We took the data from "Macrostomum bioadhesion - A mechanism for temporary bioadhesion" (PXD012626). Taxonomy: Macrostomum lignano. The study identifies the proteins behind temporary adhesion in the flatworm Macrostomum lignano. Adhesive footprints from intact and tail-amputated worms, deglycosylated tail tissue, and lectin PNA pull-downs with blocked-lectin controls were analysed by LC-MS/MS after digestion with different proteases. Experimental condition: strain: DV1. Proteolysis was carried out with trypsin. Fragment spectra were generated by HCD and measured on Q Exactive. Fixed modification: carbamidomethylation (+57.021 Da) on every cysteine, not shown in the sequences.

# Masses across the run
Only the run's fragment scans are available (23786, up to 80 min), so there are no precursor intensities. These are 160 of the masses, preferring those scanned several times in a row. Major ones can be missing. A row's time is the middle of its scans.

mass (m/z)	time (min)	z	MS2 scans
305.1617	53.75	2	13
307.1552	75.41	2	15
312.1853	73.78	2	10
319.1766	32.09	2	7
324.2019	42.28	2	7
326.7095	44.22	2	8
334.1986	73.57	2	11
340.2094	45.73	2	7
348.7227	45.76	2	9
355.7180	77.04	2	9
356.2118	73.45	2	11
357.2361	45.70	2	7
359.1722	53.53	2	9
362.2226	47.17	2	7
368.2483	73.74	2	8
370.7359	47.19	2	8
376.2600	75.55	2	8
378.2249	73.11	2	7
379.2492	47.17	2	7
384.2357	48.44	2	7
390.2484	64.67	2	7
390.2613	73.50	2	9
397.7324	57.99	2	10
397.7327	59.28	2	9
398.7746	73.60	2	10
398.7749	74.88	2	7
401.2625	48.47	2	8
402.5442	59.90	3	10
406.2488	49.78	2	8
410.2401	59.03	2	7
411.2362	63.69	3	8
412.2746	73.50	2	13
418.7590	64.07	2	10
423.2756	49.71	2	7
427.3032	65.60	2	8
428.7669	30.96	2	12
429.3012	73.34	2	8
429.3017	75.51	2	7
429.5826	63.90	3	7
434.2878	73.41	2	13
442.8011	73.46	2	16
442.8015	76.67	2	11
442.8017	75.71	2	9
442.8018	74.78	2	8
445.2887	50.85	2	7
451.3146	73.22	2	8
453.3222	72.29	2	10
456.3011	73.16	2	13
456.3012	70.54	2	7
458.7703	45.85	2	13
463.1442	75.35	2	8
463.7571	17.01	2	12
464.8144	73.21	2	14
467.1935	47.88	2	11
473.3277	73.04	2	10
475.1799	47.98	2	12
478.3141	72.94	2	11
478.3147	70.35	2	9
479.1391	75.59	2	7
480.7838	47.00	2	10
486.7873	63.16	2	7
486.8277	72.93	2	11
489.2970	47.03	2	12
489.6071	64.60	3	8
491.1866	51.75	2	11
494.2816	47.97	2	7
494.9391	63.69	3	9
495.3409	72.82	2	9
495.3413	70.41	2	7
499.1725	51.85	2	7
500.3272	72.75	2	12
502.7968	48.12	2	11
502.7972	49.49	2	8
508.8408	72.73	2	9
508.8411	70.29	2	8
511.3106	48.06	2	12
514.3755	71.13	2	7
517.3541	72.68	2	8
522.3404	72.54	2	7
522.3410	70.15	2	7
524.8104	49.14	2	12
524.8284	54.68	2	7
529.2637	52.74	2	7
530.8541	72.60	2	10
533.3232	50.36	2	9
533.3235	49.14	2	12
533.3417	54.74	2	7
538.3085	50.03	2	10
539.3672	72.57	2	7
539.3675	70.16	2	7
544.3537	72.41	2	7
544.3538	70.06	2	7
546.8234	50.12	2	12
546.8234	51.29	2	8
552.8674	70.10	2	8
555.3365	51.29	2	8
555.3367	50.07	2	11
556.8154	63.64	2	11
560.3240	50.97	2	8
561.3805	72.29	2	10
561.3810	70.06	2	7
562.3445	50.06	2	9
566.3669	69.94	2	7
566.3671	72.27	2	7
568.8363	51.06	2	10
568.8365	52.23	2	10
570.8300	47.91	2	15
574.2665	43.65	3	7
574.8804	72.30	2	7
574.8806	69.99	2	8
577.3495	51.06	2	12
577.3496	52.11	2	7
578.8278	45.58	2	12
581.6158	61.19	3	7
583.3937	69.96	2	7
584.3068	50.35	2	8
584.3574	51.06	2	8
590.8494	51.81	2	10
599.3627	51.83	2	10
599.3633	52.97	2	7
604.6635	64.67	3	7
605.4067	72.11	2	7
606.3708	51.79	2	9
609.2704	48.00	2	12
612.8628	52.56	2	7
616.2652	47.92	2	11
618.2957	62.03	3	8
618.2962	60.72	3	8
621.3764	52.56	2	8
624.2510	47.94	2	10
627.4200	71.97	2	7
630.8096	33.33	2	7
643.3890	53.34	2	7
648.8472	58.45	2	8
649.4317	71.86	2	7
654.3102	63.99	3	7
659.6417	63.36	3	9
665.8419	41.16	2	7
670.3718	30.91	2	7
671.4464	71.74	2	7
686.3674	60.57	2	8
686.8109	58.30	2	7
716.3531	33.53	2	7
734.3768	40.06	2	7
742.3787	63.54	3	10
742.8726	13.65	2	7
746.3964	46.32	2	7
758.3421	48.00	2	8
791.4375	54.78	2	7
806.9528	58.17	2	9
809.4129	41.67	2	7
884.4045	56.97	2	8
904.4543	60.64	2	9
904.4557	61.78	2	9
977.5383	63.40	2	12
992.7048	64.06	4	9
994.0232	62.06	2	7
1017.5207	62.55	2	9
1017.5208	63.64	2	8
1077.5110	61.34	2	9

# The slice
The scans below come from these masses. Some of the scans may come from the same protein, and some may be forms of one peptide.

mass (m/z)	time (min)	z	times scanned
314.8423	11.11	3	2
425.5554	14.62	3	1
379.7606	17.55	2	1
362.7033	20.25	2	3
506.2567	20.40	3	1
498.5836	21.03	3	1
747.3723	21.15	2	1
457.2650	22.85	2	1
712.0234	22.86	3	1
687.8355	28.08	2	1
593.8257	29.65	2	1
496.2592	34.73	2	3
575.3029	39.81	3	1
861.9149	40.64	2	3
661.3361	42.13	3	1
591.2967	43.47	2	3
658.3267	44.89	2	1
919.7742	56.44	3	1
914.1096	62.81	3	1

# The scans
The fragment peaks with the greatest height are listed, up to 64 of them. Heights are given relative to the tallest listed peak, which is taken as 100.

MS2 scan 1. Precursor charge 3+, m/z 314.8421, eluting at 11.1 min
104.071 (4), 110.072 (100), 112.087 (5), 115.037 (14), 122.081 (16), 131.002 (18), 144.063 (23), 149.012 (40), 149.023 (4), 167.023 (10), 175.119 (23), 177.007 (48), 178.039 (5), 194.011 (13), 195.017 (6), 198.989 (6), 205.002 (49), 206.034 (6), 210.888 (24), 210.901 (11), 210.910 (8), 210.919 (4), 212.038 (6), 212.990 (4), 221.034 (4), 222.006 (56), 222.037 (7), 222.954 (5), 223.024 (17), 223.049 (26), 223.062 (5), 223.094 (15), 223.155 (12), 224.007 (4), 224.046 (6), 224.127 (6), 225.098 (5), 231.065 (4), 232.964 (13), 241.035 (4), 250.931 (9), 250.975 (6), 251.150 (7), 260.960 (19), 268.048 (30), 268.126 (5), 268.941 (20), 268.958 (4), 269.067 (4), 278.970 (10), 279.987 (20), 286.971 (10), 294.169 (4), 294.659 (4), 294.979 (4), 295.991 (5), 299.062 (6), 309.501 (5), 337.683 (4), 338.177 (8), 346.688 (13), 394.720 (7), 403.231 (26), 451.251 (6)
Call: HLSHHRR
Est. probability: 0.95
Alternatives: nothing close
From: Thioredoxin domain-containing protein (A0A1I8FUX5)
Annotated peaks:
104.071 4 ?
110.072 100 immonium H
112.087 5 immonium R-NH3
115.037 14 ?
122.081 16 ?
131.002 18 ?
144.063 23 ?
149.012 40 ?
149.023 4 ?
167.023 10 ?
175.119 23 y1
177.007 48 ?
178.039 5 ?
194.011 13 ?
195.017 6 ?
198.989 6 ?
205.002 49 ?
206.034 6 ?
210.888 24 ?
210.901 11 ?
210.910 8 ?
210.919 4 ?
212.038 6 ?
212.990 4 ?
221.034 4 ?
222.006 56 ?
222.037 7 ?
222.954 5 ?
223.024 17 ?
223.049 26 ?
223.062 5 ?
223.094 15 ?
223.155 12 a2
224.007 4 ?
224.046 6 ?
224.127 6 ?
225.098 5 ?
231.065 4 ?
232.964 13 ?
241.035 4 ?
250.931 9 ?
250.975 6 ?
251.150 7 b2
260.960 19 ?
268.048 30 ?
268.126 5 ?
268.941 20 ?
268.958 4 ?
269.067 4 ?
278.970 10 ?
279.987 20 ?
286.971 10 ?
294.169 4 ?
294.659 4 y4-NH3²⁺
294.979 4 ?
295.991 5 ?
299.062 6 ?
309.501 5 ?
337.683 4 y5-H2O²⁺
338.177 8 ?
346.688 13 y5²⁺
394.720 7 y6-NH3²⁺
403.231 26 y6²⁺
451.251 6 y3-NH3

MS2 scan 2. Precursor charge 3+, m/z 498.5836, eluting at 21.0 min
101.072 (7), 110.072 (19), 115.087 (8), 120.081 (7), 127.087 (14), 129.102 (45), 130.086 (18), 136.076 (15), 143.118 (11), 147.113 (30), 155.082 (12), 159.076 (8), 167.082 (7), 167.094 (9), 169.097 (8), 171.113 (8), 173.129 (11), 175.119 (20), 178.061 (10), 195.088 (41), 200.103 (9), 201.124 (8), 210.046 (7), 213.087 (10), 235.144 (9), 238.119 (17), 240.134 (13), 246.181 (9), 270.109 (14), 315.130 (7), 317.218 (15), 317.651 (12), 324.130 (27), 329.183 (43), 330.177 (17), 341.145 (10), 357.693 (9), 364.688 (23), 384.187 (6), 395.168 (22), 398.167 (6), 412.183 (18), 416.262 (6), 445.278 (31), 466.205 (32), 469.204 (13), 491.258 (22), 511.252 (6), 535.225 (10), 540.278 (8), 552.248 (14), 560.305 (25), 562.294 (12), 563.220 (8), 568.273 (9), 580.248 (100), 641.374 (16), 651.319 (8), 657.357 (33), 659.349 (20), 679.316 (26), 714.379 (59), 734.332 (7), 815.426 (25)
Call: GHEAANVTGPDGAAVK
Est. probability: 0.99
Alternatives: nothing close
From: Uncharacterized protein (BOX15_Mlig030722g3, A0A267FQF8)
Annotated peaks:
101.072 7 ?
110.072 19 immonium H
115.087 8 ?
120.081 7 ?
127.087 14 int. GP-CO
129.102 45 y1-H2O
130.086 18 y1-NH3
136.076 15 ?
143.118 11 int. AV-CO
147.113 30 y1
155.082 12 int. GP
159.076 8 int. TG
167.082 7 ?
167.094 9 a2
169.097 8 ?
171.113 8 int. AV
173.129 11 int. VT-CO
175.119 20 ?
178.061 10 ?
195.088 41 b2
200.103 9 int. GAA
201.124 8 int. VT
210.046 7 ?
213.087 10 int. PD
235.144 9 ?
238.119 17 ?
240.134 13 ?
246.181 9 y2
270.109 14 int. GPD
315.130 7 int. DGAA
317.218 15 y3
317.651 12 ?
324.130 27 b3
329.183 43 y7²⁺
330.177 17 ?
341.145 10 int. PDGA
357.693 9 y8²⁺
364.688 23 ?
384.187 6 ?
395.168 22 b4
398.167 6 ?
412.183 18 int. PDGAA
416.262 6 ?
445.278 31 y5
466.205 32 b5
469.204 13 ?
491.258 22 ?
511.252 6 int. PDGAAV
535.225 10 ?
540.278 8 ?
552.248 14 ?
560.305 25 y6
562.294 12 ?
563.220 8 b6-NH3
568.273 9 ?
580.248 100 b6
641.374 16 ?
651.319 8 a7
657.357 33 y7
659.349 20 ?
679.316 26 b7
714.379 59 y8
734.332 7 ?
815.426 25 y9

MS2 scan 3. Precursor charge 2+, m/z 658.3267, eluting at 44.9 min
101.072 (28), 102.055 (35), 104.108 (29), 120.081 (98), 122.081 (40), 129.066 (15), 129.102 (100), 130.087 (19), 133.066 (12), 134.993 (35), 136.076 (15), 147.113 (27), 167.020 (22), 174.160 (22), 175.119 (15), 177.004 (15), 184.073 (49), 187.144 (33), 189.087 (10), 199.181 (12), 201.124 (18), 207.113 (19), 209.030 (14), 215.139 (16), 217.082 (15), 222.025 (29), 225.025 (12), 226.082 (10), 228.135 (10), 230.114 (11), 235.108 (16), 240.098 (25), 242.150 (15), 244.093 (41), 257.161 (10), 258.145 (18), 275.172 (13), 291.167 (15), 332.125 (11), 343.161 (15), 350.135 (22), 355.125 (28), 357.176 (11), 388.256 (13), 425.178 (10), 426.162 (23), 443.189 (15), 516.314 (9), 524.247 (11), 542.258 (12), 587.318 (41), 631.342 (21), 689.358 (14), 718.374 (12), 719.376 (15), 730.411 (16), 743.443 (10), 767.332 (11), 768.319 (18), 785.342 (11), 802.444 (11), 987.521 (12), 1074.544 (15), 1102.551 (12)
Call: FSDFVADLQSGK via the M+2 peak
Est. probability: 0.70
Alternatives: nothing close
From: Thioredoxin domain-containing protein (A0A1I8FUX5), if the peptide is right
Annotated peaks:
101.072 28 immonium Q
102.055 35 ?
104.108 29 ?
120.081 98 immonium F
122.081 40 ?
129.066 15 ?
129.102 100 y1-H2O
130.087 19 y1-NH3
133.066 12 ?
134.993 35 ?
136.076 15 ?
147.113 27 y1
167.020 22 ?
174.160 22 ?
175.119 15 ?
177.004 15 ?
184.073 49 ?
187.144 33 ?
189.087 10 ?
199.181 12 ?
201.124 18 ?
207.113 19 a2
209.030 14 ?
215.139 16 ?
217.082 15 ?
222.025 29 ?
225.025 12 ?
226.082 10 ?
228.135 10 ?
230.114 11 ?
235.108 16 b2
240.098 25 ?
242.150 15 ?
244.093 41 ?
257.161 10 ?
258.145 18 ?
275.172 13 ?
291.167 15 y3
332.125 11 b3-H2O
343.161 15 ?
350.135 22 b3
355.125 28 ?
357.176 11 ?
388.256 13 ?
425.178 10 ?
426.162 23 ?
443.189 15 ?
516.314 9 ?
524.247 11 ?
542.258 12 ?
587.318 41 ?
631.342 21 ?
689.358 14 ?
718.374 12 y7
719.376 15 y7 13C
730.411 16 ?
743.443 10 ?
767.332 11 ?
768.319 18 ?
785.342 11 ?
802.444 11 ?
987.521 12 ?
1074.544 15 ?
1102.551 12 ?

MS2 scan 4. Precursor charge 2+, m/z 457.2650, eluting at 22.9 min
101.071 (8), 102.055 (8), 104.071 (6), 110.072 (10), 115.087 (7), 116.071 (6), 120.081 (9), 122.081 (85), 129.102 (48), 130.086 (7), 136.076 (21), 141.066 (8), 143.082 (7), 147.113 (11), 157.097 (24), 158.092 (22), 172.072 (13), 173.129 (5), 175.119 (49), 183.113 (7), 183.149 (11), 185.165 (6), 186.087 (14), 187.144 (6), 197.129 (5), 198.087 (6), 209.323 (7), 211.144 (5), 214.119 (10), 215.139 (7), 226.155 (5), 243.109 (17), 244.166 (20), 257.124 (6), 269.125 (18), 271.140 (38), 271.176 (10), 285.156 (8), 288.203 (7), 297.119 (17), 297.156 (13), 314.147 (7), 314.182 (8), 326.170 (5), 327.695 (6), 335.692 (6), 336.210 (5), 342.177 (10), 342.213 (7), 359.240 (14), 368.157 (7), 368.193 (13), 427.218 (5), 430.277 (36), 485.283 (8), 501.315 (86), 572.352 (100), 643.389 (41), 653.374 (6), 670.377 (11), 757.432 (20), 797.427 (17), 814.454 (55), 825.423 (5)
Call: VGNAAAAAIR
Est. probability: 0.99
Alternatives: nothing close
From: Peptidase M14 domain-containing protein (BOX15_Mlig024556g1, A0A267EMH0)
Annotated peaks:
101.071 8 ?
102.055 8 ?
104.071 6 ?
110.072 10 ?
115.087 7 int. AA-CO
116.071 6 ?
120.081 9 ?
122.081 85 ?
129.102 48 a2
130.086 7 ?
136.076 21 ?
141.066 8 ?
143.082 7 int. AA
147.113 11 ?
157.097 24 b2
158.092 22 y1-NH3
172.072 13 int. GN
173.129 5 ?
175.119 49 y1
183.113 7 ?
183.149 11 ?
185.165 6 ?
186.087 14 int. NA
187.144 6 ?
197.129 5 ?
198.087 6 ?
209.323 7 ?
211.144 5 ?
214.119 10 int. AAA
215.139 7 ?
226.155 5 ?
243.109 17 int. GNA
244.166 20 ?
257.124 6 int. NAA
269.125 18 ?
271.140 38 b3
271.176 10 y2-NH3
285.156 8 int. AAAA
288.203 7 y2
297.119 17 ?
297.156 13 ?
314.147 7 int. GNAA
314.182 8 a4
326.170 5 ?
327.695 6 ?
335.692 6 ?
336.210 5 ?
342.177 10 b4
342.213 7 y3-NH3
359.240 14 y3
368.157 7 ?
368.193 13 ?
427.218 5 ?
430.277 36 y4
485.283 8 ?
501.315 86 y5
572.352 100 y6
643.389 41 y7
653.374 6 ?
670.377 11 ?
757.432 20 y8
797.427 17 y9-NH3
814.454 55 y9
825.423 5 ?

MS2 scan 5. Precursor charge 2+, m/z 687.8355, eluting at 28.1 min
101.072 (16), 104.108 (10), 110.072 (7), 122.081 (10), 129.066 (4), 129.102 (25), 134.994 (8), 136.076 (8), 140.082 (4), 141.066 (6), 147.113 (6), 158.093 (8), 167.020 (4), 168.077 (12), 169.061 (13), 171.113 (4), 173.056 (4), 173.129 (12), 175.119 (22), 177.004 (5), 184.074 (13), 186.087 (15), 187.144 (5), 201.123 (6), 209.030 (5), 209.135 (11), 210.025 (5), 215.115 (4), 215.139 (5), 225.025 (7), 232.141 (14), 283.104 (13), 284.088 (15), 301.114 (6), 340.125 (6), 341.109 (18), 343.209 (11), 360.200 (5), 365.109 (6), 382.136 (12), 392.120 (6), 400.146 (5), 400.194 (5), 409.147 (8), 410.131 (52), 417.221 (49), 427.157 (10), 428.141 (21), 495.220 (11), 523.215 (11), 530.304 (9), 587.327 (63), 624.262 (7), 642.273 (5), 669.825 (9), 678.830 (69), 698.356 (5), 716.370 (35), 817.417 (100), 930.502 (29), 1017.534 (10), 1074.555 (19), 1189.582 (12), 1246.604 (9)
Call: QGDGSITEGIGQGR
Est. probability: 0.99
Alternatives: nothing close
From: Cysteine synthase 1 (A0A1I8GQZ5)
Annotated peaks:
101.072 16 a1
104.108 10 ?
110.072 7 ?
122.081 10 ?
129.066 4 ?
129.102 25 ?
134.994 8 ?
136.076 8 ?
140.082 4 ?
141.066 6 ?
147.113 6 ?
158.093 8 a2
167.020 4 ?
168.077 12 b2-H2O
169.061 13 b2-NH3
171.113 4 int. GI
173.056 4 int. GD
173.129 12 int. SI-CO
175.119 22 y1
177.004 5 ?
184.074 13 ?
186.087 15 b2
187.144 5 int. IT-CO
201.123 6 int. SI
209.030 5 ?
209.135 11 ?
210.025 5 ?
215.115 4 y2-NH3
215.139 5 int. IT
225.025 7 ?
232.141 14 y2
283.104 13 b3-H2O
284.088 15 b3-NH3
301.114 6 b3
340.125 6 b4-H2O
341.109 18 b4-NH3
343.209 11 ?
360.200 5 y3
365.109 6 ?
382.136 12 ?
392.120 6 ?
400.146 5 ?
400.194 5 y4-NH3
409.147 8 ?
410.131 52 ?
417.221 49 y4
427.157 10 b5-H2O
428.141 21 b5-NH3
495.220 11 ?
523.215 11 ?
530.304 9 y5
587.327 63 y6
624.262 7 ?
642.273 5 b7-NH3
669.825 9 ?
678.830 69 precursor-H2O²⁺
698.356 5 y7-H2O
716.370 35 y7
817.417 100 y8
930.502 29 y9
1017.534 10 y10
1074.555 19 y11
1189.582 12 y12
1246.604 9 y13

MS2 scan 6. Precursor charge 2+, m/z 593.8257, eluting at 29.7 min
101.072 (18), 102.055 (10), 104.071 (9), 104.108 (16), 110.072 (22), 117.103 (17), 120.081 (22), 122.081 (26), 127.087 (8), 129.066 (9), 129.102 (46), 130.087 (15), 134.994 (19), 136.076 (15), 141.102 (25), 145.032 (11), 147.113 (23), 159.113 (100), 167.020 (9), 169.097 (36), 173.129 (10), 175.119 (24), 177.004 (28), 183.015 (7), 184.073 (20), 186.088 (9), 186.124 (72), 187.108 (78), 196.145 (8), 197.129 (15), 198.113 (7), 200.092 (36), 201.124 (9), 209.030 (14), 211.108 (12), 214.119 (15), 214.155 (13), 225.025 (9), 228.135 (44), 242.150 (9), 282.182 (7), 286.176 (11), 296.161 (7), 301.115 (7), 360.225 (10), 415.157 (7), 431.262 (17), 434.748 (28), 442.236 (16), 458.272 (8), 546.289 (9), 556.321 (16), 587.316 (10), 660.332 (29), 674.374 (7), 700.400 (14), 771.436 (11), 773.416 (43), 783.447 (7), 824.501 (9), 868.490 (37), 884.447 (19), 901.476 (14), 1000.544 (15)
Call: SVVQLNDANVK
Est. probability: 0.99
Alternatives: nothing close
From: Thioredoxin domain-containing protein (A0A1I8FUX5)
Annotated peaks:
101.072 18 immonium Q
102.055 10 ?
104.071 9 ?
104.108 16 ?
110.072 22 ?
117.103 17 ?
120.081 22 ?
122.081 26 ?
127.087 8 ?
129.066 9 ?
129.102 46 y1-H2O
130.087 15 y1-NH3
134.994 19 ?
136.076 15 ?
141.102 25 ?
145.032 11 ?
147.113 23 y1
159.113 100 a2
167.020 9 ?
169.097 36 b2-H2O
173.129 10 ?
175.119 24 ?
177.004 28 ?
183.015 7 ?
184.073 20 ?
186.088 9 ?
186.124 72 ?
187.108 78 b2
196.145 8 ?
197.129 15 ?
198.113 7 ?
200.092 36 ?
201.124 9 ?
209.030 14 ?
211.108 12 ?
214.119 15 ?
214.155 13 ?
225.025 9 ?
228.135 44 ?
242.150 9 ?
282.182 7 ?
286.176 11 b3
296.161 7 ?
301.115 7 int. NDA
360.225 10 y3
415.157 7 int. NDAN
431.262 17 y4
434.748 28 ?
442.236 16 y8-H2O²⁺
458.272 8 ?
546.289 9 y5
556.321 16 ?
587.316 10 ?
660.332 29 y6
674.374 7 ?
700.400 14 ?
771.436 11 ?
773.416 43 y7
783.447 7 ?
824.501 9 ?
868.490 37 ?
884.447 19 y8-NH3
901.476 14 y8
1000.544 15 y9

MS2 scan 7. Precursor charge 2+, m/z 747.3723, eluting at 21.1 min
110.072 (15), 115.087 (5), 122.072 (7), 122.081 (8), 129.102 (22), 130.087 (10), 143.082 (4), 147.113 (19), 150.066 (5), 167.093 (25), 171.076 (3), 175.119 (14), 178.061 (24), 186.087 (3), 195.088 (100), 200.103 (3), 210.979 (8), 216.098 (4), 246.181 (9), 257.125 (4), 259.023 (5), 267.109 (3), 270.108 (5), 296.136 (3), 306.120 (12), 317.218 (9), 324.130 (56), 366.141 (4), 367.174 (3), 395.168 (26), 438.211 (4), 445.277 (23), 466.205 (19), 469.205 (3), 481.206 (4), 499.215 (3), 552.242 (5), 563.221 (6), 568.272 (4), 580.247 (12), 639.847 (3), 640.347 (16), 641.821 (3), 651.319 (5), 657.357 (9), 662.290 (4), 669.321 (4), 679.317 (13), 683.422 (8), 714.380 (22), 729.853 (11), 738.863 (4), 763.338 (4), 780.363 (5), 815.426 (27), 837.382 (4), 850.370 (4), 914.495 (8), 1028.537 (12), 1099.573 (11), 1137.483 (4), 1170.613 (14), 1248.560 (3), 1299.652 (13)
The same neutral mass as scan 2, in a different charge state and at about the same time. Shared peaks include that scan's b7, y1, y2, y3, y5, y7, y8 and y9.
Call: GHEAANVTGPDGAAVK
Est. probability: 0.99
Alternatives: nothing close
From: Uncharacterized protein (BOX15_Mlig030722g3, A0A267FQF8)
Annotated peaks:
110.072 15 immonium H
115.087 5 int. AA-CO
122.072 7 ?
122.081 8 ?
129.102 22 y1-H2O
130.087 10 y1-NH3
143.082 4 int. AA
147.113 19 y1
150.066 5 ?
167.093 25 a2
171.076 3 ?
175.119 14 ?
178.061 24 ?
186.087 3 int. AN
195.088 100 b2
200.103 3 int. GAA
210.979 8 ?
216.098 4 ?
246.181 9 y2
257.125 4 int. AAN
259.023 5 ?
267.109 3 int. HE
270.108 5 int. GPD
296.136 3 a3
306.120 12 b3-H2O
317.218 9 y3
324.130 56 b3
366.141 4 ?
367.174 3 a4
395.168 26 b4
438.211 4 a5
445.277 23 y5
466.205 19 b5
469.205 3 ?
481.206 4 ?
499.215 3 ?
552.242 5 ?
563.221 6 b6-NH3
568.272 4 ?
580.247 12 b6
639.847 3 ?
640.347 16 ?
641.821 3 y14-NH3²⁺
651.319 5 a7
657.357 9 y7
662.290 4 b7-NH3
669.321 4 ?
679.317 13 b7
683.422 8 ?
714.380 22 y8
729.853 11 ?
738.863 4 precursor-NH3²⁺
763.338 4 b8-NH3
780.363 5 b8
815.426 27 y9
837.382 4 b9
850.370 4 ?
914.495 8 y10
1028.537 12 y11
1099.573 11 y12
1137.483 4 ?
1170.613 14 y13
1248.560 3 b14
1299.652 13 y14

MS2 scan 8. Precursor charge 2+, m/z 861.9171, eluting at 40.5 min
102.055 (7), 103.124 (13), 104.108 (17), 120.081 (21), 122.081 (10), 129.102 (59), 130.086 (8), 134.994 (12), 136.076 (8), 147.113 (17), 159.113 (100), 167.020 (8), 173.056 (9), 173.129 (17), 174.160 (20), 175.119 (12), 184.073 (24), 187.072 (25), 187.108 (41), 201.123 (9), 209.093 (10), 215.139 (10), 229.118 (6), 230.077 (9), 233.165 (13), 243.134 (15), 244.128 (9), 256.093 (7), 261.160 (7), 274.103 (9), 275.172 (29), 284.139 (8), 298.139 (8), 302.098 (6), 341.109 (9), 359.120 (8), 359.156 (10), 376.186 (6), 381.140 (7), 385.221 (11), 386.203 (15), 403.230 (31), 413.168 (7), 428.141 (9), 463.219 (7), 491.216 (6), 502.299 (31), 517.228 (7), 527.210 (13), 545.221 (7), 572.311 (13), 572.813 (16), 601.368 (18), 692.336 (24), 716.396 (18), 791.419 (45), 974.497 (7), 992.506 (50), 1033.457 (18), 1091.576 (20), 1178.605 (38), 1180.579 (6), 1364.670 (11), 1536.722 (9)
Call: SVGDGESVEFDVVQGAK
Est. probability: 0.99
Alternatives: nothing close
From: Uncharacterized protein (BOX15_Mlig030722g3, A0A267FQF8)
Annotated peaks:
102.055 7 immonium E
103.124 13 ?
104.108 17 ?
120.081 21 immonium F
122.081 10 ?
129.102 59 y1-H2O
130.086 8 y1-NH3
134.994 12 ?
136.076 8 ?
147.113 17 y1
159.113 100 a2
167.020 8 ?
173.056 9 int. GD
173.129 17 ?
174.160 20 ?
175.119 12 ?
184.073 24 ?
187.072 25 int. GE
187.108 41 b2
201.123 9 y2-NH3
209.093 10 ?
215.139 10 ?
229.118 6 int. VE
230.077 9 int. GDG
233.165 13 ?
243.134 15 ?
244.128 9 b3
256.093 7 int. GES-H2O
261.160 7 ?
274.103 9 int. GES
275.172 29 y3
284.139 8 ?
298.139 8 ?
302.098 6 int. DGE
341.109 9 ?
359.120 8 int. GDGE
359.156 10 b4
376.186 6 int. VEF
381.140 7 ?
385.221 11 y4-H2O
386.203 15 y4-NH3
403.230 31 y4
413.168 7 ?
428.141 9 ?
463.219 7 int. SVEF
491.216 6 int. VEFD
502.299 31 y5
517.228 7 a6
527.210 13 b6-H2O
545.221 7 b6
572.311 13 ?
572.813 16 ?
601.368 18 y6
692.336 24 ?
716.396 18 y7
791.419 45 ?
974.497 7 y9-H2O
992.506 50 y9
1033.457 18 ?
1091.576 20 y10
1178.605 38 y11
1180.579 6 ?
1364.670 11 y13
1536.722 9 y15

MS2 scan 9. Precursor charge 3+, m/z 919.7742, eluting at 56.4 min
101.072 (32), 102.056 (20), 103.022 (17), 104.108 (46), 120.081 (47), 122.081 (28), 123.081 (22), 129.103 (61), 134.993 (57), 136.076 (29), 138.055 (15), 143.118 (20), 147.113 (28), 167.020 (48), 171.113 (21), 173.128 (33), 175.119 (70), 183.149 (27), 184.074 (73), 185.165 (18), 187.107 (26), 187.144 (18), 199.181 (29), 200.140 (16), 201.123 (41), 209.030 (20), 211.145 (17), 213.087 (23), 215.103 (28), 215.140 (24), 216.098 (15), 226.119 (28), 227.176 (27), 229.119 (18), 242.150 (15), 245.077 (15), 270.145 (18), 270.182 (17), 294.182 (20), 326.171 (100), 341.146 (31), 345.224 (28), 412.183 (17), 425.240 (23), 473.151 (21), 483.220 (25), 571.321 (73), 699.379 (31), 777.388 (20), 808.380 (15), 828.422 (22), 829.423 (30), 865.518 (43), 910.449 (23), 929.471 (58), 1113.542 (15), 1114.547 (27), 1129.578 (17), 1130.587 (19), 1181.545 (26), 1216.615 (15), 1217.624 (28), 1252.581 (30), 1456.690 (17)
Call: VDVDENEETAGSQGIEAM(+15.99)PTFLLFK via the M+1 peak
Est. probability: 0.60
Alternatives: nothing close
From: Thioredoxin (BOX15_Mlig015572g1, A0A267H3K2), if the peptide is right
Annotated peaks:
101.072 32 immonium Q
102.056 20 immonium E
103.022 17 ?
104.108 46 ?
120.081 47 immonium F
122.081 28 ?
123.081 22 ?
129.103 61 y1-H2O
134.993 57 ?
136.076 29 ?
138.055 15 ?
143.118 20 ?
147.113 28 y1
167.020 48 ?
171.113 21 ?
173.128 33 ?
175.119 70 ?
183.149 27 ?
184.074 73 ?
185.165 18 ?
187.107 26 a2
187.144 18 ?
199.181 29 ?
200.140 16 ?
201.123 41 ?
209.030 20 ?
211.145 17 ?
213.087 23 ?
215.103 28 b2
215.140 24 ?
216.098 15 ?
226.119 28 ?
227.176 27 ?
229.119 18 ?
242.150 15 ?
245.077 15 ?
270.145 18 ?
270.182 17 ?
294.182 20 y2
326.171 100 ?
341.146 31 ?
345.224 28 ?
412.183 17 ?
425.240 23 ?
473.151 21 ?
483.220 25 ?
571.321 73 ?
699.379 31 ?
777.388 20 ?
808.380 15 ?
828.422 22 ?
829.423 30 ?
865.518 43 y7
910.449 23 ?
929.471 58 ?
1113.542 15 ?
1114.547 27 ?
1129.578 17 ?
1130.587 19 ?
1181.545 26 ?
1216.615 15 ?
1217.624 28 ?
1252.581 30 ?
1456.690 17 ?

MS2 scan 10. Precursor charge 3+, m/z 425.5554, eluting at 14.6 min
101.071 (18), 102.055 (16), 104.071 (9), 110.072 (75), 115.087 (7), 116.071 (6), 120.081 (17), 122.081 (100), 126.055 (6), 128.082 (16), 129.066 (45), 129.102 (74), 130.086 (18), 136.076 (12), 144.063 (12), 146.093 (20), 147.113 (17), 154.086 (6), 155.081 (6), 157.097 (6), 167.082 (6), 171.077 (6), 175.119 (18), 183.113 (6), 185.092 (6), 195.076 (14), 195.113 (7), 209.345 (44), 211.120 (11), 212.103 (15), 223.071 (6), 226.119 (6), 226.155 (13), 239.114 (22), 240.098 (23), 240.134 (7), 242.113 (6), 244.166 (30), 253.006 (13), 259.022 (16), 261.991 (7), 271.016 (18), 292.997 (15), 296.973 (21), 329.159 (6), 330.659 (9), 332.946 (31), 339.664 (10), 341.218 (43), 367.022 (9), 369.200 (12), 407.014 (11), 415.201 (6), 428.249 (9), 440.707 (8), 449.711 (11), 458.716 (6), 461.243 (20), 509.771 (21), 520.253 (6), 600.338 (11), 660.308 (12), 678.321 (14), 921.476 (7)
Call: QQPPSHATSPPK
Est. probability: 0.99
Alternatives: nothing close
From: Thioredoxin domain-containing protein (A0A1I8FUX5)
Annotated peaks:
101.071 18 a1
102.055 16 ?
104.071 9 ?
110.072 75 immonium H
115.087 7 ?
116.071 6 ?
120.081 17 ?
122.081 100 ?
126.055 6 ?
128.082 16 ?
129.066 45 ?
129.102 74 y1-H2O
130.086 18 y1-NH3
136.076 12 ?
144.063 12 ?
146.093 20 ?
147.113 17 y1
154.086 6 ?
155.081 6 ?
157.097 6 ?
167.082 6 ?
171.077 6 ?
175.119 18 ?
183.113 6 ?
185.092 6 ?
195.076 14 ?
195.113 7 ?
209.345 44 ?
211.120 11 ?
212.103 15 ?
223.071 6 ?
226.119 6 ?
226.155 13 y2-H2O
239.114 22 b2-H2O
240.098 23 b2-NH3
240.134 7 ?
242.113 6 ?
244.166 30 y2
253.006 13 ?
259.022 16 ?
261.991 7 ?
271.016 18 ?
292.997 15 ?
296.973 21 ?
329.159 6 b6-H2O²⁺
330.659 9 ?
332.946 31 ?
339.664 10 ?
341.218 43 y3
367.022 9 ?
369.200 12 y7²⁺
407.014 11 ?
415.201 6 b8-H2O²⁺
428.249 9 y4
440.707 8 ?
449.711 11 ?
458.716 6 b9-H2O²⁺
461.243 20 y9²⁺
509.771 21 y10²⁺
520.253 6 b5-H2O
600.338 11 y6
660.308 12 ?
678.321 14 ?
921.476 7 y9

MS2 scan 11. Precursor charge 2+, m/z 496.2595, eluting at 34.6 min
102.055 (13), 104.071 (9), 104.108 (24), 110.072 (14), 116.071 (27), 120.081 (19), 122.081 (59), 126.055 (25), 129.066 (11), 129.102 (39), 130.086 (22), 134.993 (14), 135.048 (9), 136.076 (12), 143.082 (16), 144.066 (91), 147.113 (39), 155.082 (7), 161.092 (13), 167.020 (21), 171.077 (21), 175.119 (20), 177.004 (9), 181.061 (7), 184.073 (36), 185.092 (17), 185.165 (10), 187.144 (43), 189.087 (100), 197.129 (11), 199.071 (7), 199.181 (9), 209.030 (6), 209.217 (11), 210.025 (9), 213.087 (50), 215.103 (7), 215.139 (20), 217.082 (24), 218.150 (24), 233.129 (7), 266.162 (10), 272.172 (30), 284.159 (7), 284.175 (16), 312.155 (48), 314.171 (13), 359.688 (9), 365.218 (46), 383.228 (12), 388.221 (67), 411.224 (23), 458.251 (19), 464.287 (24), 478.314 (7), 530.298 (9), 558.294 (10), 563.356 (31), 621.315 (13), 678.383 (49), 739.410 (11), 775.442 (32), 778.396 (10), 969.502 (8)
Call: DTPDVVFAK
Est. probability: 0.99
Alternatives: nothing close
From: Thioredoxin (BOX15_Mlig015572g1, A0A267H3K2)
Annotated peaks:
102.055 13 ?
104.071 9 ?
104.108 24 ?
110.072 14 ?
116.071 27 ?
120.081 19 immonium F
122.081 59 ?
126.055 25 ?
129.066 11 ?
129.102 39 y1-H2O
130.086 22 y1-NH3
134.993 14 ?
135.048 9 ?
136.076 12 ?
143.082 16 ?
144.066 91 ?
147.113 39 y1
155.082 7 ?
161.092 13 ?
167.020 21 ?
171.077 21 ?
175.119 20 ?
177.004 9 ?
181.061 7 ?
184.073 36 ?
185.092 17 ?
185.165 10 ?
187.144 43 ?
189.087 100 a2
197.129 11 ?
199.071 7 b2-H2O
199.181 9 ?
209.030 6 ?
209.217 11 ?
210.025 9 ?
213.087 50 ?
215.103 7 ?
215.139 20 ?
217.082 24 b2
218.150 24 y2
233.129 7 ?
266.162 10 ?
272.172 30 ?
284.159 7 ?
284.175 16 ?
312.155 48 int. PDV
314.171 13 int. DVV
359.688 9 ?
365.218 46 y3
383.228 12 ?
388.221 67 y7²⁺
411.224 23 int. PDVV
458.251 19 ?
464.287 24 y4
478.314 7 ?
530.298 9 ?
558.294 10 int. PDVVF
563.356 31 y5
621.315 13 ?
678.383 49 y6
739.410 11 ?
775.442 32 y7
778.396 10 ?
969.502 8 ?

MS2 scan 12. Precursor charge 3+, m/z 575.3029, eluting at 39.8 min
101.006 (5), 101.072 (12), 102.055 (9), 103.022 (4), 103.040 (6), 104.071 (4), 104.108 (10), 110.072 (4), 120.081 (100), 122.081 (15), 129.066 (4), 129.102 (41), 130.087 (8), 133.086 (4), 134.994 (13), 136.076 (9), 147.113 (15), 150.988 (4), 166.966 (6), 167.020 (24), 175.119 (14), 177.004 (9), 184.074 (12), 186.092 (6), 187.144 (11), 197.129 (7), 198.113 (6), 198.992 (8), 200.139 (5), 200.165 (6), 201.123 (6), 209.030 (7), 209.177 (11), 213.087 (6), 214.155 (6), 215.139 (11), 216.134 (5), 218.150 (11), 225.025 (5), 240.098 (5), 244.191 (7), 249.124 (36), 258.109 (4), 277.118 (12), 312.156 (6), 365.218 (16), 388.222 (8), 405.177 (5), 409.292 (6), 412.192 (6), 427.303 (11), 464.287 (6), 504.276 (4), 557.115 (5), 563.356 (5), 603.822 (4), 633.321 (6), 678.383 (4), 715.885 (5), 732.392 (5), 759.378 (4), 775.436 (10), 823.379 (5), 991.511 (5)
Relative to scan 11, the neutral mass is about 732.38 Da heavier. Recurring here: scan 11's y1, y2, y3, y4, y5, y6, y7 and y7²⁺.
Call: FEQLSKDTPDVVFAK
Est. probability: 0.99
Alternatives: nothing close
From: Thioredoxin (BOX15_Mlig015572g1, A0A267H3K2)
Annotated peaks:
101.006 5 ?
101.072 12 immonium Q
102.055 9 immonium E
103.022 4 ?
103.040 6 ?
104.071 4 ?
104.108 10 ?
110.072 4 ?
120.081 100 immonium F
122.081 15 ?
129.066 4 ?
129.102 41 y1-H2O
130.087 8 y1-NH3
133.086 4 ?
134.994 13 ?
136.076 9 ?
147.113 15 y1
150.988 4 ?
166.966 6 ?
167.020 24 ?
175.119 14 ?
177.004 9 ?
184.074 12 ?
186.092 6 ?
187.144 11 ?
197.129 7 ?
198.113 6 ?
198.992 8 ?
200.139 5 y2-H2O
200.165 6 ?
201.123 6 y2-NH3
209.030 7 ?
209.177 11 ?
213.087 6 int. PD
214.155 6 ?
215.139 11 ?
216.134 5 int. SK
218.150 11 y2
225.025 5 ?
240.098 5 int. EQ-H2O
244.191 7 ?
249.124 36 a2
258.109 4 int. EQ
277.118 12 b2
312.156 6 int. PDV
365.218 16 y3
388.222 8 y7²⁺
405.177 5 b3
409.292 6 ?
412.192 6 ?
427.303 11 ?
464.287 6 y4
504.276 4 ?
557.115 5 ?
563.356 5 y5
603.822 4 y11²⁺
633.321 6 ?
678.383 4 y6
715.885 5 y13-NH3²⁺
732.392 5 ?
759.378 4 ?
775.436 10 y7
823.379 5 ?
991.511 5 y9

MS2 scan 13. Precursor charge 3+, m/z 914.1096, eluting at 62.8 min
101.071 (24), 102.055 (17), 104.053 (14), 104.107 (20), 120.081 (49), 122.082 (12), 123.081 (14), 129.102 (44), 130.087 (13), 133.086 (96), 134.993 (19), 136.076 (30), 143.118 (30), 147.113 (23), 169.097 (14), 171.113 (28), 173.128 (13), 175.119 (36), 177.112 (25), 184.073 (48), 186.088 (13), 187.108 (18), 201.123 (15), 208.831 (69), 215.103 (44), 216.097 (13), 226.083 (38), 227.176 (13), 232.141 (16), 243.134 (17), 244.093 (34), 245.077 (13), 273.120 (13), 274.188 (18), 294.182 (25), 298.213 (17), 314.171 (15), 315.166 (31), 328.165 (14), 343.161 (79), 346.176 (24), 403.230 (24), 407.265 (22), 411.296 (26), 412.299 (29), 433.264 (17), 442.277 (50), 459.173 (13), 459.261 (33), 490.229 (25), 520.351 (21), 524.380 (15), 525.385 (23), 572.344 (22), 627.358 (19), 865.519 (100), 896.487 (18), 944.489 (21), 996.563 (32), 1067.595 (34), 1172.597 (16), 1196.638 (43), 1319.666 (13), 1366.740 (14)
Call: VDVDENEETAGSQGIEAMPTFLLFK
Est. probability: 0.90
Alternatives: nothing close
From: Thioredoxin (BOX15_Mlig015572g1, A0A267H3K2)
Annotated peaks:
101.071 24 immonium Q
102.055 17 immonium E
104.053 14 immonium M
104.107 20 ?
120.081 49 immonium F
122.082 12 ?
123.081 14 ?
129.102 44 y1-H2O
130.087 13 y1-NH3
133.086 96 ?
134.993 19 ?
136.076 30 ?
143.118 30 ?
147.113 23 y1
169.097 14 ?
171.113 28 ?
173.128 13 ?
175.119 36 ?
177.112 25 ?
184.073 48 ?
186.088 13 ?
187.108 18 a2
201.123 15 ?
208.831 69 ?
215.103 44 b2
216.097 13 int. AGS
226.083 38 ?
227.176 13 ?
232.141 16 ?
243.134 17 ?
244.093 34 ?
245.077 13 ?
273.120 13 int. GSQ
274.188 18 ?
294.182 25 y2
298.213 17 ?
314.171 15 b3
315.166 31 ?
328.165 14 int. PTF-H2O
343.161 79 ?
346.176 24 int. PTF
403.230 24 ?
407.265 22 y3
411.296 26 ?
412.299 29 ?
433.264 17 y7²⁺
442.277 50 ?
459.173 13 int. DVDE
459.261 33 int. PTFL
490.229 25 ?
520.351 21 y4
524.380 15 ?
525.385 23 ?
572.344 22 int. PTFLL
627.358 19 ?
865.519 100 y7
896.487 18 ?
944.489 21 ?
996.563 32 y8
1067.595 34 y9
1172.597 16 ?
1196.638 43 y10
1319.666 13 ?
1366.740 14 y12

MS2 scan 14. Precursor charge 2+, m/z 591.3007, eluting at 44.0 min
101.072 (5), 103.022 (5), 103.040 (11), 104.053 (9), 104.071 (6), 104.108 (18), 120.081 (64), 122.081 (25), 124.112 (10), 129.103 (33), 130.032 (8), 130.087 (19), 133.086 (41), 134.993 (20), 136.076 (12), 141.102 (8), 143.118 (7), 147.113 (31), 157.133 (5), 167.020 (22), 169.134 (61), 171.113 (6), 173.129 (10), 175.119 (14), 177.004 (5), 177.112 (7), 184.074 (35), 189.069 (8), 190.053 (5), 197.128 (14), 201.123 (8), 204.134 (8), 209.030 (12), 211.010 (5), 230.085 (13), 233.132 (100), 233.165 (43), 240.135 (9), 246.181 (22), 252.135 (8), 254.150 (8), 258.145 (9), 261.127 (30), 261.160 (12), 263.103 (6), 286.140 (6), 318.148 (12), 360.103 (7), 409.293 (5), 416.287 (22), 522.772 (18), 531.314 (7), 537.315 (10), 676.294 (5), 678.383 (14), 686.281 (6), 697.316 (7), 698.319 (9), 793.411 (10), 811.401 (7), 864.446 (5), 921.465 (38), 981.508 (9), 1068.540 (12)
Call: M(+15.99)LGADFDGLVK
Est. probability: 0.99
Alternatives: nothing close
From: Thioredoxin (BOX15_Mlig015572g1, A0A267H3K2)
Annotated peaks:
101.072 5 ?
103.022 5 ?
103.040 11 ?
104.053 9 immonium M
104.071 6 ?
104.108 18 ?
120.081 64 immonium F
122.081 25 ?
124.112 10 ?
129.103 33 y1-H2O
130.032 8 ?
130.087 19 y1-NH3
133.086 41 ?
134.993 20 ?
136.076 12 ?
141.102 8 ?
143.118 7 ?
147.113 31 y1
157.133 5 ?
167.020 22 ?
169.134 61 ?
171.113 6 ?
173.129 10 ?
175.119 14 ?
177.004 5 ?
177.112 7 ?
184.074 35 ?
189.069 8 ?
190.053 5 ?
197.128 14 b2-CH4SO
201.123 8 ?
204.134 8 ?
209.030 12 ?
211.010 5 ?
230.085 13 ?
233.132 100 a2
233.165 43 ?
240.135 9 ?
246.181 22 y2
252.135 8 ?
254.150 8 b3-CH4SO
258.145 9 ?
261.127 30 b2
261.160 12 ?
263.103 6 ?
286.140 6 int. DGL
318.148 12 b3
360.103 7 ?
409.293 5 ?
416.287 22 y4
522.772 18 ?
531.314 7 y5
537.315 10 ?
676.294 5 ?
678.383 14 y6
686.281 6 ?
697.316 7 ?
698.319 9 ?
793.411 10 y7
811.401 7 ?
864.446 5 y8
921.465 38 y9
981.508 9 ?
1068.540 12 ?

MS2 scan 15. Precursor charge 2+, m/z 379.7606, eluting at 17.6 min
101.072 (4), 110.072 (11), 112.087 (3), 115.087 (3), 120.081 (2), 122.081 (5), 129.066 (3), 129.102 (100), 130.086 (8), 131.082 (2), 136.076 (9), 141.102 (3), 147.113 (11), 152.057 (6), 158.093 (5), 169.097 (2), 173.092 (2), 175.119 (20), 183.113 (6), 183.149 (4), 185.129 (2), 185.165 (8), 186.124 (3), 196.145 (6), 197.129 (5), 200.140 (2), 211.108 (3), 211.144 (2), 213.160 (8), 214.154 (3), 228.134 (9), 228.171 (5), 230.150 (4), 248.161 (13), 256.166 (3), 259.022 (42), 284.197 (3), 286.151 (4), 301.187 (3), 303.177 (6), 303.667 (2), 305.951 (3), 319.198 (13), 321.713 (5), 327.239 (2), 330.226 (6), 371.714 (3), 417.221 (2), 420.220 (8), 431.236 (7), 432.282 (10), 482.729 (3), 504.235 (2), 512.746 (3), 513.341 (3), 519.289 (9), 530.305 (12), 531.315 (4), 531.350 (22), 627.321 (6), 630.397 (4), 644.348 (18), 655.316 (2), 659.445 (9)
Call: VKVLATK
Est. probability: 0.99
Alternatives: nothing close
From: Thioredoxin (BOX15_Mlig015572g1, A0A267H3K2)
Annotated peaks:
101.072 4 ?
110.072 11 ?
112.087 3 ?
115.087 3 ?
120.081 2 ?
122.081 5 ?
129.066 3 ?
129.102 100 y1-H2O
130.086 8 y1-NH3
131.082 2 ?
136.076 9 ?
141.102 3 ?
147.113 11 y1
152.057 6 ?
158.093 5 ?
169.097 2 ?
173.092 2 ?
175.119 20 ?
183.113 6 ?
183.149 4 ?
185.129 2 ?
185.165 8 ?
186.124 3 ?
196.145 6 ?
197.129 5 ?
200.140 2 ?
211.108 3 ?
211.144 2 b2-NH3
213.160 8 ?
214.154 3 ?
228.134 9 ?
228.171 5 b2
230.150 4 y2-H2O
248.161 13 y2
256.166 3 ?
259.022 42 ?
284.197 3 int. VLA
286.151 4 ?
301.187 3 y3-H2O
303.177 6 ?
303.667 2 ?
305.951 3 ?
319.198 13 y3
321.713 5 y6-NH3²⁺
327.239 2 b3
330.226 6 y6²⁺
371.714 3 ?
417.221 2 ?
420.220 8 ?
431.236 7 ?
432.282 10 y4
482.729 3 ?
504.235 2 ?
512.746 3 ?
513.341 3 y5-H2O
519.289 9 ?
530.305 12 ?
531.315 4 ?
531.350 22 y5
627.321 6 ?
630.397 4 ?
644.348 18 ?
655.316 2 ?
659.445 9 y6

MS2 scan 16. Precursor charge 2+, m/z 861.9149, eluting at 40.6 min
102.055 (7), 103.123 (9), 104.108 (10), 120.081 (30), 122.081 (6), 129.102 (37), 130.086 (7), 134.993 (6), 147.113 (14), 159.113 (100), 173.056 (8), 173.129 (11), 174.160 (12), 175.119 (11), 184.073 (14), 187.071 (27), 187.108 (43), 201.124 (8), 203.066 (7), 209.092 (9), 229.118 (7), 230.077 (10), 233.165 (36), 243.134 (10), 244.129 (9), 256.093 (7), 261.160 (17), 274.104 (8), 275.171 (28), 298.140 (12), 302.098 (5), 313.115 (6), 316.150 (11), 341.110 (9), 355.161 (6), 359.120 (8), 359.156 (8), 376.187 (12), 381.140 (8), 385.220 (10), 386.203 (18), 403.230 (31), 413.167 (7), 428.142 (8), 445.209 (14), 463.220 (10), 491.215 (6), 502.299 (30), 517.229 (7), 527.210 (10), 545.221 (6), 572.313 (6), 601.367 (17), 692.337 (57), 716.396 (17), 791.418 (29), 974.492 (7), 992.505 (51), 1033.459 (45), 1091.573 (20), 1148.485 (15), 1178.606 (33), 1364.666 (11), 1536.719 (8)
The same precursor as scan 8 and at about the same time. Recurring here: that scan's y5, y6, y7, y9, y10, y11, y13 and y15.
Call: SVGDGESVEFDVVQGAK
Est. probability: 0.99
Alternatives: nothing close
From: Uncharacterized protein (BOX15_Mlig030722g3, A0A267FQF8)
Annotated peaks:
102.055 7 immonium E
103.123 9 ?
104.108 10 ?
120.081 30 immonium F
122.081 6 ?
129.102 37 y1-H2O
130.086 7 y1-NH3
134.993 6 ?
147.113 14 y1
159.113 100 a2
173.056 8 int. GD
173.129 11 ?
174.160 12 ?
175.119 11 ?
184.073 14 ?
187.071 27 int. GE
187.108 43 b2
201.124 8 y2-NH3
203.066 7 ?
209.092 9 ?
229.118 7 int. VE
230.077 10 int. GDG
233.165 36 ?
243.134 10 ?
244.129 9 b3
256.093 7 int. GES-H2O
261.160 17 ?
274.104 8 int. GES
275.171 28 y3
298.140 12 int. ESV-H2O
302.098 5 int. DGE
313.115 6 ?
316.150 11 int. ESV
341.110 9 ?
355.161 6 ?
359.120 8 int. GDGE
359.156 8 b4
376.187 12 int. VEF
381.140 8 ?
385.220 10 y4-H2O
386.203 18 y4-NH3
403.230 31 y4
413.167 7 ?
428.142 8 ?
445.209 14 ?
463.220 10 int. SVEF
491.215 6 int. VEFD
502.299 30 y5
517.229 7 a6
527.210 10 b6-H2O
545.221 6 b6
572.313 6 ?
601.367 17 y6
692.337 57 ?
716.396 17 y7
791.418 29 ?
974.492 7 y9-H2O
992.505 51 y9
1033.459 45 ?
1091.573 20 y10
1148.485 15 ?
1178.606 33 y11
1364.666 11 y13
1536.719 8 y15

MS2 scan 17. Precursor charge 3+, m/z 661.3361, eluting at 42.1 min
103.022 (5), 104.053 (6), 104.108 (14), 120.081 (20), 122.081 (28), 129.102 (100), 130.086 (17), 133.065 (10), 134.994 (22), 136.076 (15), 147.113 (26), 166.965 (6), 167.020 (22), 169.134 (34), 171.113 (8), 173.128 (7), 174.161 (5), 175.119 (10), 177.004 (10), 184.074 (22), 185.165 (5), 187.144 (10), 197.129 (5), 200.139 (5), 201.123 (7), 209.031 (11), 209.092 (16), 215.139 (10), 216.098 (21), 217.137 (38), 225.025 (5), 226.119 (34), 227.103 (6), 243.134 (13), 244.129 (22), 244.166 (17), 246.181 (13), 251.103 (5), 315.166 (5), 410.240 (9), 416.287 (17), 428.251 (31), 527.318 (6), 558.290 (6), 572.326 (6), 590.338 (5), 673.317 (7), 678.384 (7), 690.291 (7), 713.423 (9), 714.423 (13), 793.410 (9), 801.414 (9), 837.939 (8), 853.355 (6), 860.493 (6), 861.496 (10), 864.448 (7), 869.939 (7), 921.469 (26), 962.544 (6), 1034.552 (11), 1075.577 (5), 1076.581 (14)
Relative to scan 14, this peptide measures about 800.40 Da heavier. Shared peaks include scan 14's y1, y2, y4, y6, y7, y8 and y9.
Call: DKSQVDKM(+15.99)LGADFDGLVK
Est. probability: 0.99
Alternatives: nothing close
From: Thioredoxin (BOX15_Mlig015572g1, A0A267H3K2)
Annotated peaks:
103.022 5 ?
104.053 6 immonium M
104.108 14 ?
120.081 20 immonium F
122.081 28 ?
129.102 100 y1-H2O
130.086 17 y1-NH3
133.065 10 ?
134.994 22 ?
136.076 15 ?
147.113 26 y1
166.965 6 ?
167.020 22 ?
169.134 34 ?
171.113 8 ?
173.128 7 ?
174.161 5 ?
175.119 10 ?
177.004 10 ?
184.074 22 ?
185.165 5 ?
187.144 10 ?
197.129 5 ?
200.139 5 ?
201.123 7 ?
209.031 11 ?
209.092 16 ?
215.139 10 ?
216.098 21 ?
217.137 38 ?
225.025 5 ?
226.119 34 b2-H2O
227.103 6 b2-NH3
243.134 13 ?
244.129 22 b2
244.166 17 ?
246.181 13 y2
251.103 5 ?
315.166 5 int. SQV
410.240 9 ?
416.287 17 y4
428.251 31 ?
527.318 6 ?
558.290 6 b5
572.326 6 ?
590.338 5 ?
673.317 7 b6
678.384 7 y6
690.291 7 ?
713.423 9 ?
714.423 13 ?
793.410 9 y7
801.414 9 b7
837.939 8 y16-CH4SO²⁺
853.355 6 ?
860.493 6 ?
861.496 10 ?
864.448 7 y8
869.939 7 y16²⁺
921.469 26 y9
962.544 6 ?
1034.552 11 y10
1075.577 5 ?
1076.581 14 ?
Likely also present: IMNTFSVVPSPK (2+), giving y2 244.166, y4 428.251, y5 527.318, y7 713.423, y8 860.493, y10 1075.577

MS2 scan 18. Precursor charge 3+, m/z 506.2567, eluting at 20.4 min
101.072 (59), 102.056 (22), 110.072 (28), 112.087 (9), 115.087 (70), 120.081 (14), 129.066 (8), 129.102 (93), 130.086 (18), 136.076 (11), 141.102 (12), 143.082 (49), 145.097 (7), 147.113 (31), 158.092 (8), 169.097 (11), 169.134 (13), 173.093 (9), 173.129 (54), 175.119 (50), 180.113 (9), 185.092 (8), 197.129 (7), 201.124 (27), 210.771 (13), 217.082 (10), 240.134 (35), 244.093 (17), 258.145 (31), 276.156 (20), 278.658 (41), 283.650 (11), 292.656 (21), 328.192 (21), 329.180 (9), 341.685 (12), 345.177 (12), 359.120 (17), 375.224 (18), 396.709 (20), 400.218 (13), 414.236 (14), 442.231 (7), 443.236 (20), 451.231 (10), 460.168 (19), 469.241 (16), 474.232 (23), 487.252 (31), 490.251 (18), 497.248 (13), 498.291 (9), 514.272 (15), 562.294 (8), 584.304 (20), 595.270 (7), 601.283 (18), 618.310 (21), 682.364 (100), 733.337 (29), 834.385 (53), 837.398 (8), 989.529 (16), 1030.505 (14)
Call: AAEKSPVTDQDVEK
Est. probability: 0.99
Alternatives: nothing close
From: Uncharacterized protein (BOX15_Mlig030722g3, A0A267FQF8)
Annotated peaks:
101.072 59 immonium Q
102.056 22 immonium E
110.072 28 ?
112.087 9 ?
115.087 70 a2
120.081 14 ?
129.066 8 ?
129.102 93 y1-H2O
130.086 18 y1-NH3
136.076 11 ?
141.102 12 ?
143.082 49 b2
145.097 7 ?
147.113 31 y1
158.092 8 ?
169.097 11 ?
169.134 13 ?
173.093 9 ?
173.129 54 ?
175.119 50 ?
180.113 9 ?
185.092 8 ?
197.129 7 ?
201.124 27 ?
210.771 13 ?
217.082 10 ?
240.134 35 ?
244.093 17 ?
258.145 31 y2-H2O
276.156 20 y2
278.658 41 ?
283.650 11 b6-H2O²⁺
292.656 21 b6²⁺
328.192 21 ?
329.180 9 int. AEK
341.685 12 ?
345.177 12 int. EKS
359.120 17 int. DQD
375.224 18 y3
396.709 20 ?
400.218 13 b4
414.236 14 ?
442.231 7 int. EKSP
443.236 20 ?
451.231 10 ?
460.168 19 int. TDQD
469.241 16 b5-H2O
474.232 23 ?
487.252 31 b5
490.251 18 y4
497.248 13 ?
498.291 9 ?
514.272 15 ?
562.294 8 ?
584.304 20 b6
595.270 7 ?
601.283 18 y5-NH3
618.310 21 y5
682.364 100 ?
733.337 29 y6
834.385 53 y7
837.398 8 ?
989.529 16 ?
1030.505 14 y9

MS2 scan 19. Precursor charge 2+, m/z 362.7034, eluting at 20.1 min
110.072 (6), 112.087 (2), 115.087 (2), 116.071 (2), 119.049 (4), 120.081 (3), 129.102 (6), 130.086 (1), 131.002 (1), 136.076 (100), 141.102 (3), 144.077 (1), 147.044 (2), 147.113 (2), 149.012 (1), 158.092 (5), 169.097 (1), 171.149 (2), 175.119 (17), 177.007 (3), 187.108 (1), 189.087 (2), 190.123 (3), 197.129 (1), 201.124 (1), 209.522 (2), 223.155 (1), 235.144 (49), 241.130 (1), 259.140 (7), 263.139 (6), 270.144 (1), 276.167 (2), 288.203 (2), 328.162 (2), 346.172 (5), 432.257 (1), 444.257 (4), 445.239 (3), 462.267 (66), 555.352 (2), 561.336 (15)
Call: unknown

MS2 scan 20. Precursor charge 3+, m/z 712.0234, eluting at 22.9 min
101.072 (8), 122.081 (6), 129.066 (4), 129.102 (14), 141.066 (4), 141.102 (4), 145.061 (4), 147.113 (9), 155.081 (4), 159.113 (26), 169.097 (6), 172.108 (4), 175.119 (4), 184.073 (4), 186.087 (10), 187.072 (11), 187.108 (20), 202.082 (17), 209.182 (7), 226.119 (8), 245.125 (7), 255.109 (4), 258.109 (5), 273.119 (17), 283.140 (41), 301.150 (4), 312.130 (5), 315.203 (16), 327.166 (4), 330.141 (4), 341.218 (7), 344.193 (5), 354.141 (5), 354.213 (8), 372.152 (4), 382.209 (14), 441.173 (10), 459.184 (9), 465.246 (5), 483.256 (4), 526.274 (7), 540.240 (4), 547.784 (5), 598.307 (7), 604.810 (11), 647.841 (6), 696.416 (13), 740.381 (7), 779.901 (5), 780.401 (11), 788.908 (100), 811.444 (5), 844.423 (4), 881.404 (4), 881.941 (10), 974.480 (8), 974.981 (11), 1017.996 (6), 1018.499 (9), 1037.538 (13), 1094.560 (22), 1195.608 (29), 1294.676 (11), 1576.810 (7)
Call: VSGGAGEPGQVTGPEDRPQPAK
Est. probability: 0.99
Alternatives: nothing close
From: Neuroendocrine protein 7B2 (BOX15_Mlig031236g3, A0A267GG33)
Annotated peaks:
101.072 8 immonium Q
122.081 6 ?
129.066 4 int. GA
129.102 14 y1-H2O
141.066 4 ?
141.102 4 ?
145.061 4 int. SG
147.113 9 y1
155.081 4 int. PG
159.113 26 a2
169.097 6 b2-H2O
172.108 4 ?
175.119 4 ?
184.073 4 int. SGG-H2O
186.087 10 int. GQ
187.072 11 int. GE
187.108 20 b2
202.082 17 int. SGG
209.182 7 ?
226.119 8 b3-H2O
245.125 7 ?
255.109 4 ?
258.109 5 int. AGE
273.119 17 int. SGGA
283.140 41 b4-H2O
301.150 4 b4
312.130 5 ?
315.203 16 y3
327.166 4 ?
330.141 4 ?
341.218 7 ?
344.193 5 ?
354.141 5 ?
354.213 8 ?
372.152 4 ?
382.209 14 int. PGQV
441.173 10 ?
459.184 9 ?
465.246 5 ?
483.256 4 int. PGQVT
526.274 7 ?
540.240 4 b7-H2O
547.784 5 y10²⁺
598.307 7 y11²⁺
604.810 11 ?
647.841 6 y12²⁺
696.416 13 y6
740.381 7 y14²⁺
779.901 5 y15-H2O²⁺
780.401 11 y15-NH3²⁺
788.908 100 y15²⁺
811.444 5 y7
844.423 4 y16-H2O²⁺
881.404 4 ?
881.941 10 y17²⁺
974.480 8 y20²⁺
974.981 11 y20²⁺ 13C
1017.996 6 y21²⁺
1018.499 9 y21²⁺ 13C
1037.538 13 y9
1094.560 22 y10
1195.608 29 y11
1294.676 11 y12
1576.810 7 y15

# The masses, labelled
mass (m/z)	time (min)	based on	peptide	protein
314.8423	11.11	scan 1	HLSHHRR	Thioredoxin domain-containing protein (A0A1I8FUX5)
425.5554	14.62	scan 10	QQPPSHATSPPK	Thioredoxin domain-containing protein (A0A1I8FUX5)
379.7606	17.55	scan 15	VKVLATK	Thioredoxin (A0A267H3K2)
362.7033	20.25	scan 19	unassigned	-
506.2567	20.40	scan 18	AAEKSPVTDQDVEK	Uncharacterized protein (A0A267FQF8)
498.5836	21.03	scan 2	GHEAANVTGPDGAAVK	Uncharacterized protein (A0A267FQF8)
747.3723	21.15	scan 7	GHEAANVTGPDGAAVK	Uncharacterized protein (A0A267FQF8)
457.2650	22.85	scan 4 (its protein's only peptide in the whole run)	VGNAAAAAIR	Peptidase M14 domain-containing protein (A0A267EMH0) (rests on one peptide)
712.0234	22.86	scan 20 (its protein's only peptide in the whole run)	VSGGAGEPGQVTGPEDRPQPAK	Neuroendocrine protein 7B2 (A0A267GG33) (rests on one peptide)
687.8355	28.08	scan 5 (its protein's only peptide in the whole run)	QGDGSITEGIGQGR	Cysteine synthase 1 (A0A1I8GQZ5) (rests on one peptide)
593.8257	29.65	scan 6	SVVQLNDANVK	Thioredoxin domain-containing protein (A0A1I8FUX5)
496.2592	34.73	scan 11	DTPDVVFAK	Thioredoxin (A0A267H3K2)
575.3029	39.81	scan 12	FEQLSKDTPDVVFAK	Thioredoxin (A0A267H3K2)
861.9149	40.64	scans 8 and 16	SVGDGESVEFDVVQGAK	Uncharacterized protein (A0A267FQF8)
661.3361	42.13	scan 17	DKSQVDKM(+15.99)LGADFDGLVK	Thioredoxin (A0A267H3K2)
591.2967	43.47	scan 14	M(+15.99)LGADFDGLVK	Thioredoxin (A0A267H3K2)
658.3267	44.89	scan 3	FSDFVADLQSGK via the M+2 peak (uncertain)	Thioredoxin domain-containing protein (A0A1I8FUX5), if the peptide is right
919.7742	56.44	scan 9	VDVDENEETAGSQGIEAM(+15.99)PTFLLFK via the M+1 peak (uncertain)	Thioredoxin (A0A267H3K2), if the peptide is right
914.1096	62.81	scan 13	VDVDENEETAGSQGIEAMPTFLLFK	Thioredoxin (A0A267H3K2)

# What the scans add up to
- Scans 1, 6 and 10: 3 peptides of Thioredoxin domain-containing protein (A0A1I8FUX5). These scans cover residues 18-28, 273-279 and 386-397 of its 438 residues. Scan 3 may belong here too.
- Scans 2, 7, 8, 16 and 18: 3 peptides of Uncharacterized protein (BOX15_Mlig030722g3, A0A267FQF8). These scans cover residues 5-18 and 68-100 of its 254 residues.
- Scans 11, 12, 13, 14, 15 and 17: 6 peptides of Thioredoxin (BOX15_Mlig015572g1, A0A267H3K2). These scans cover residues 2-8 and 42-99 of its 105 residues. Scan 9 may belong here too.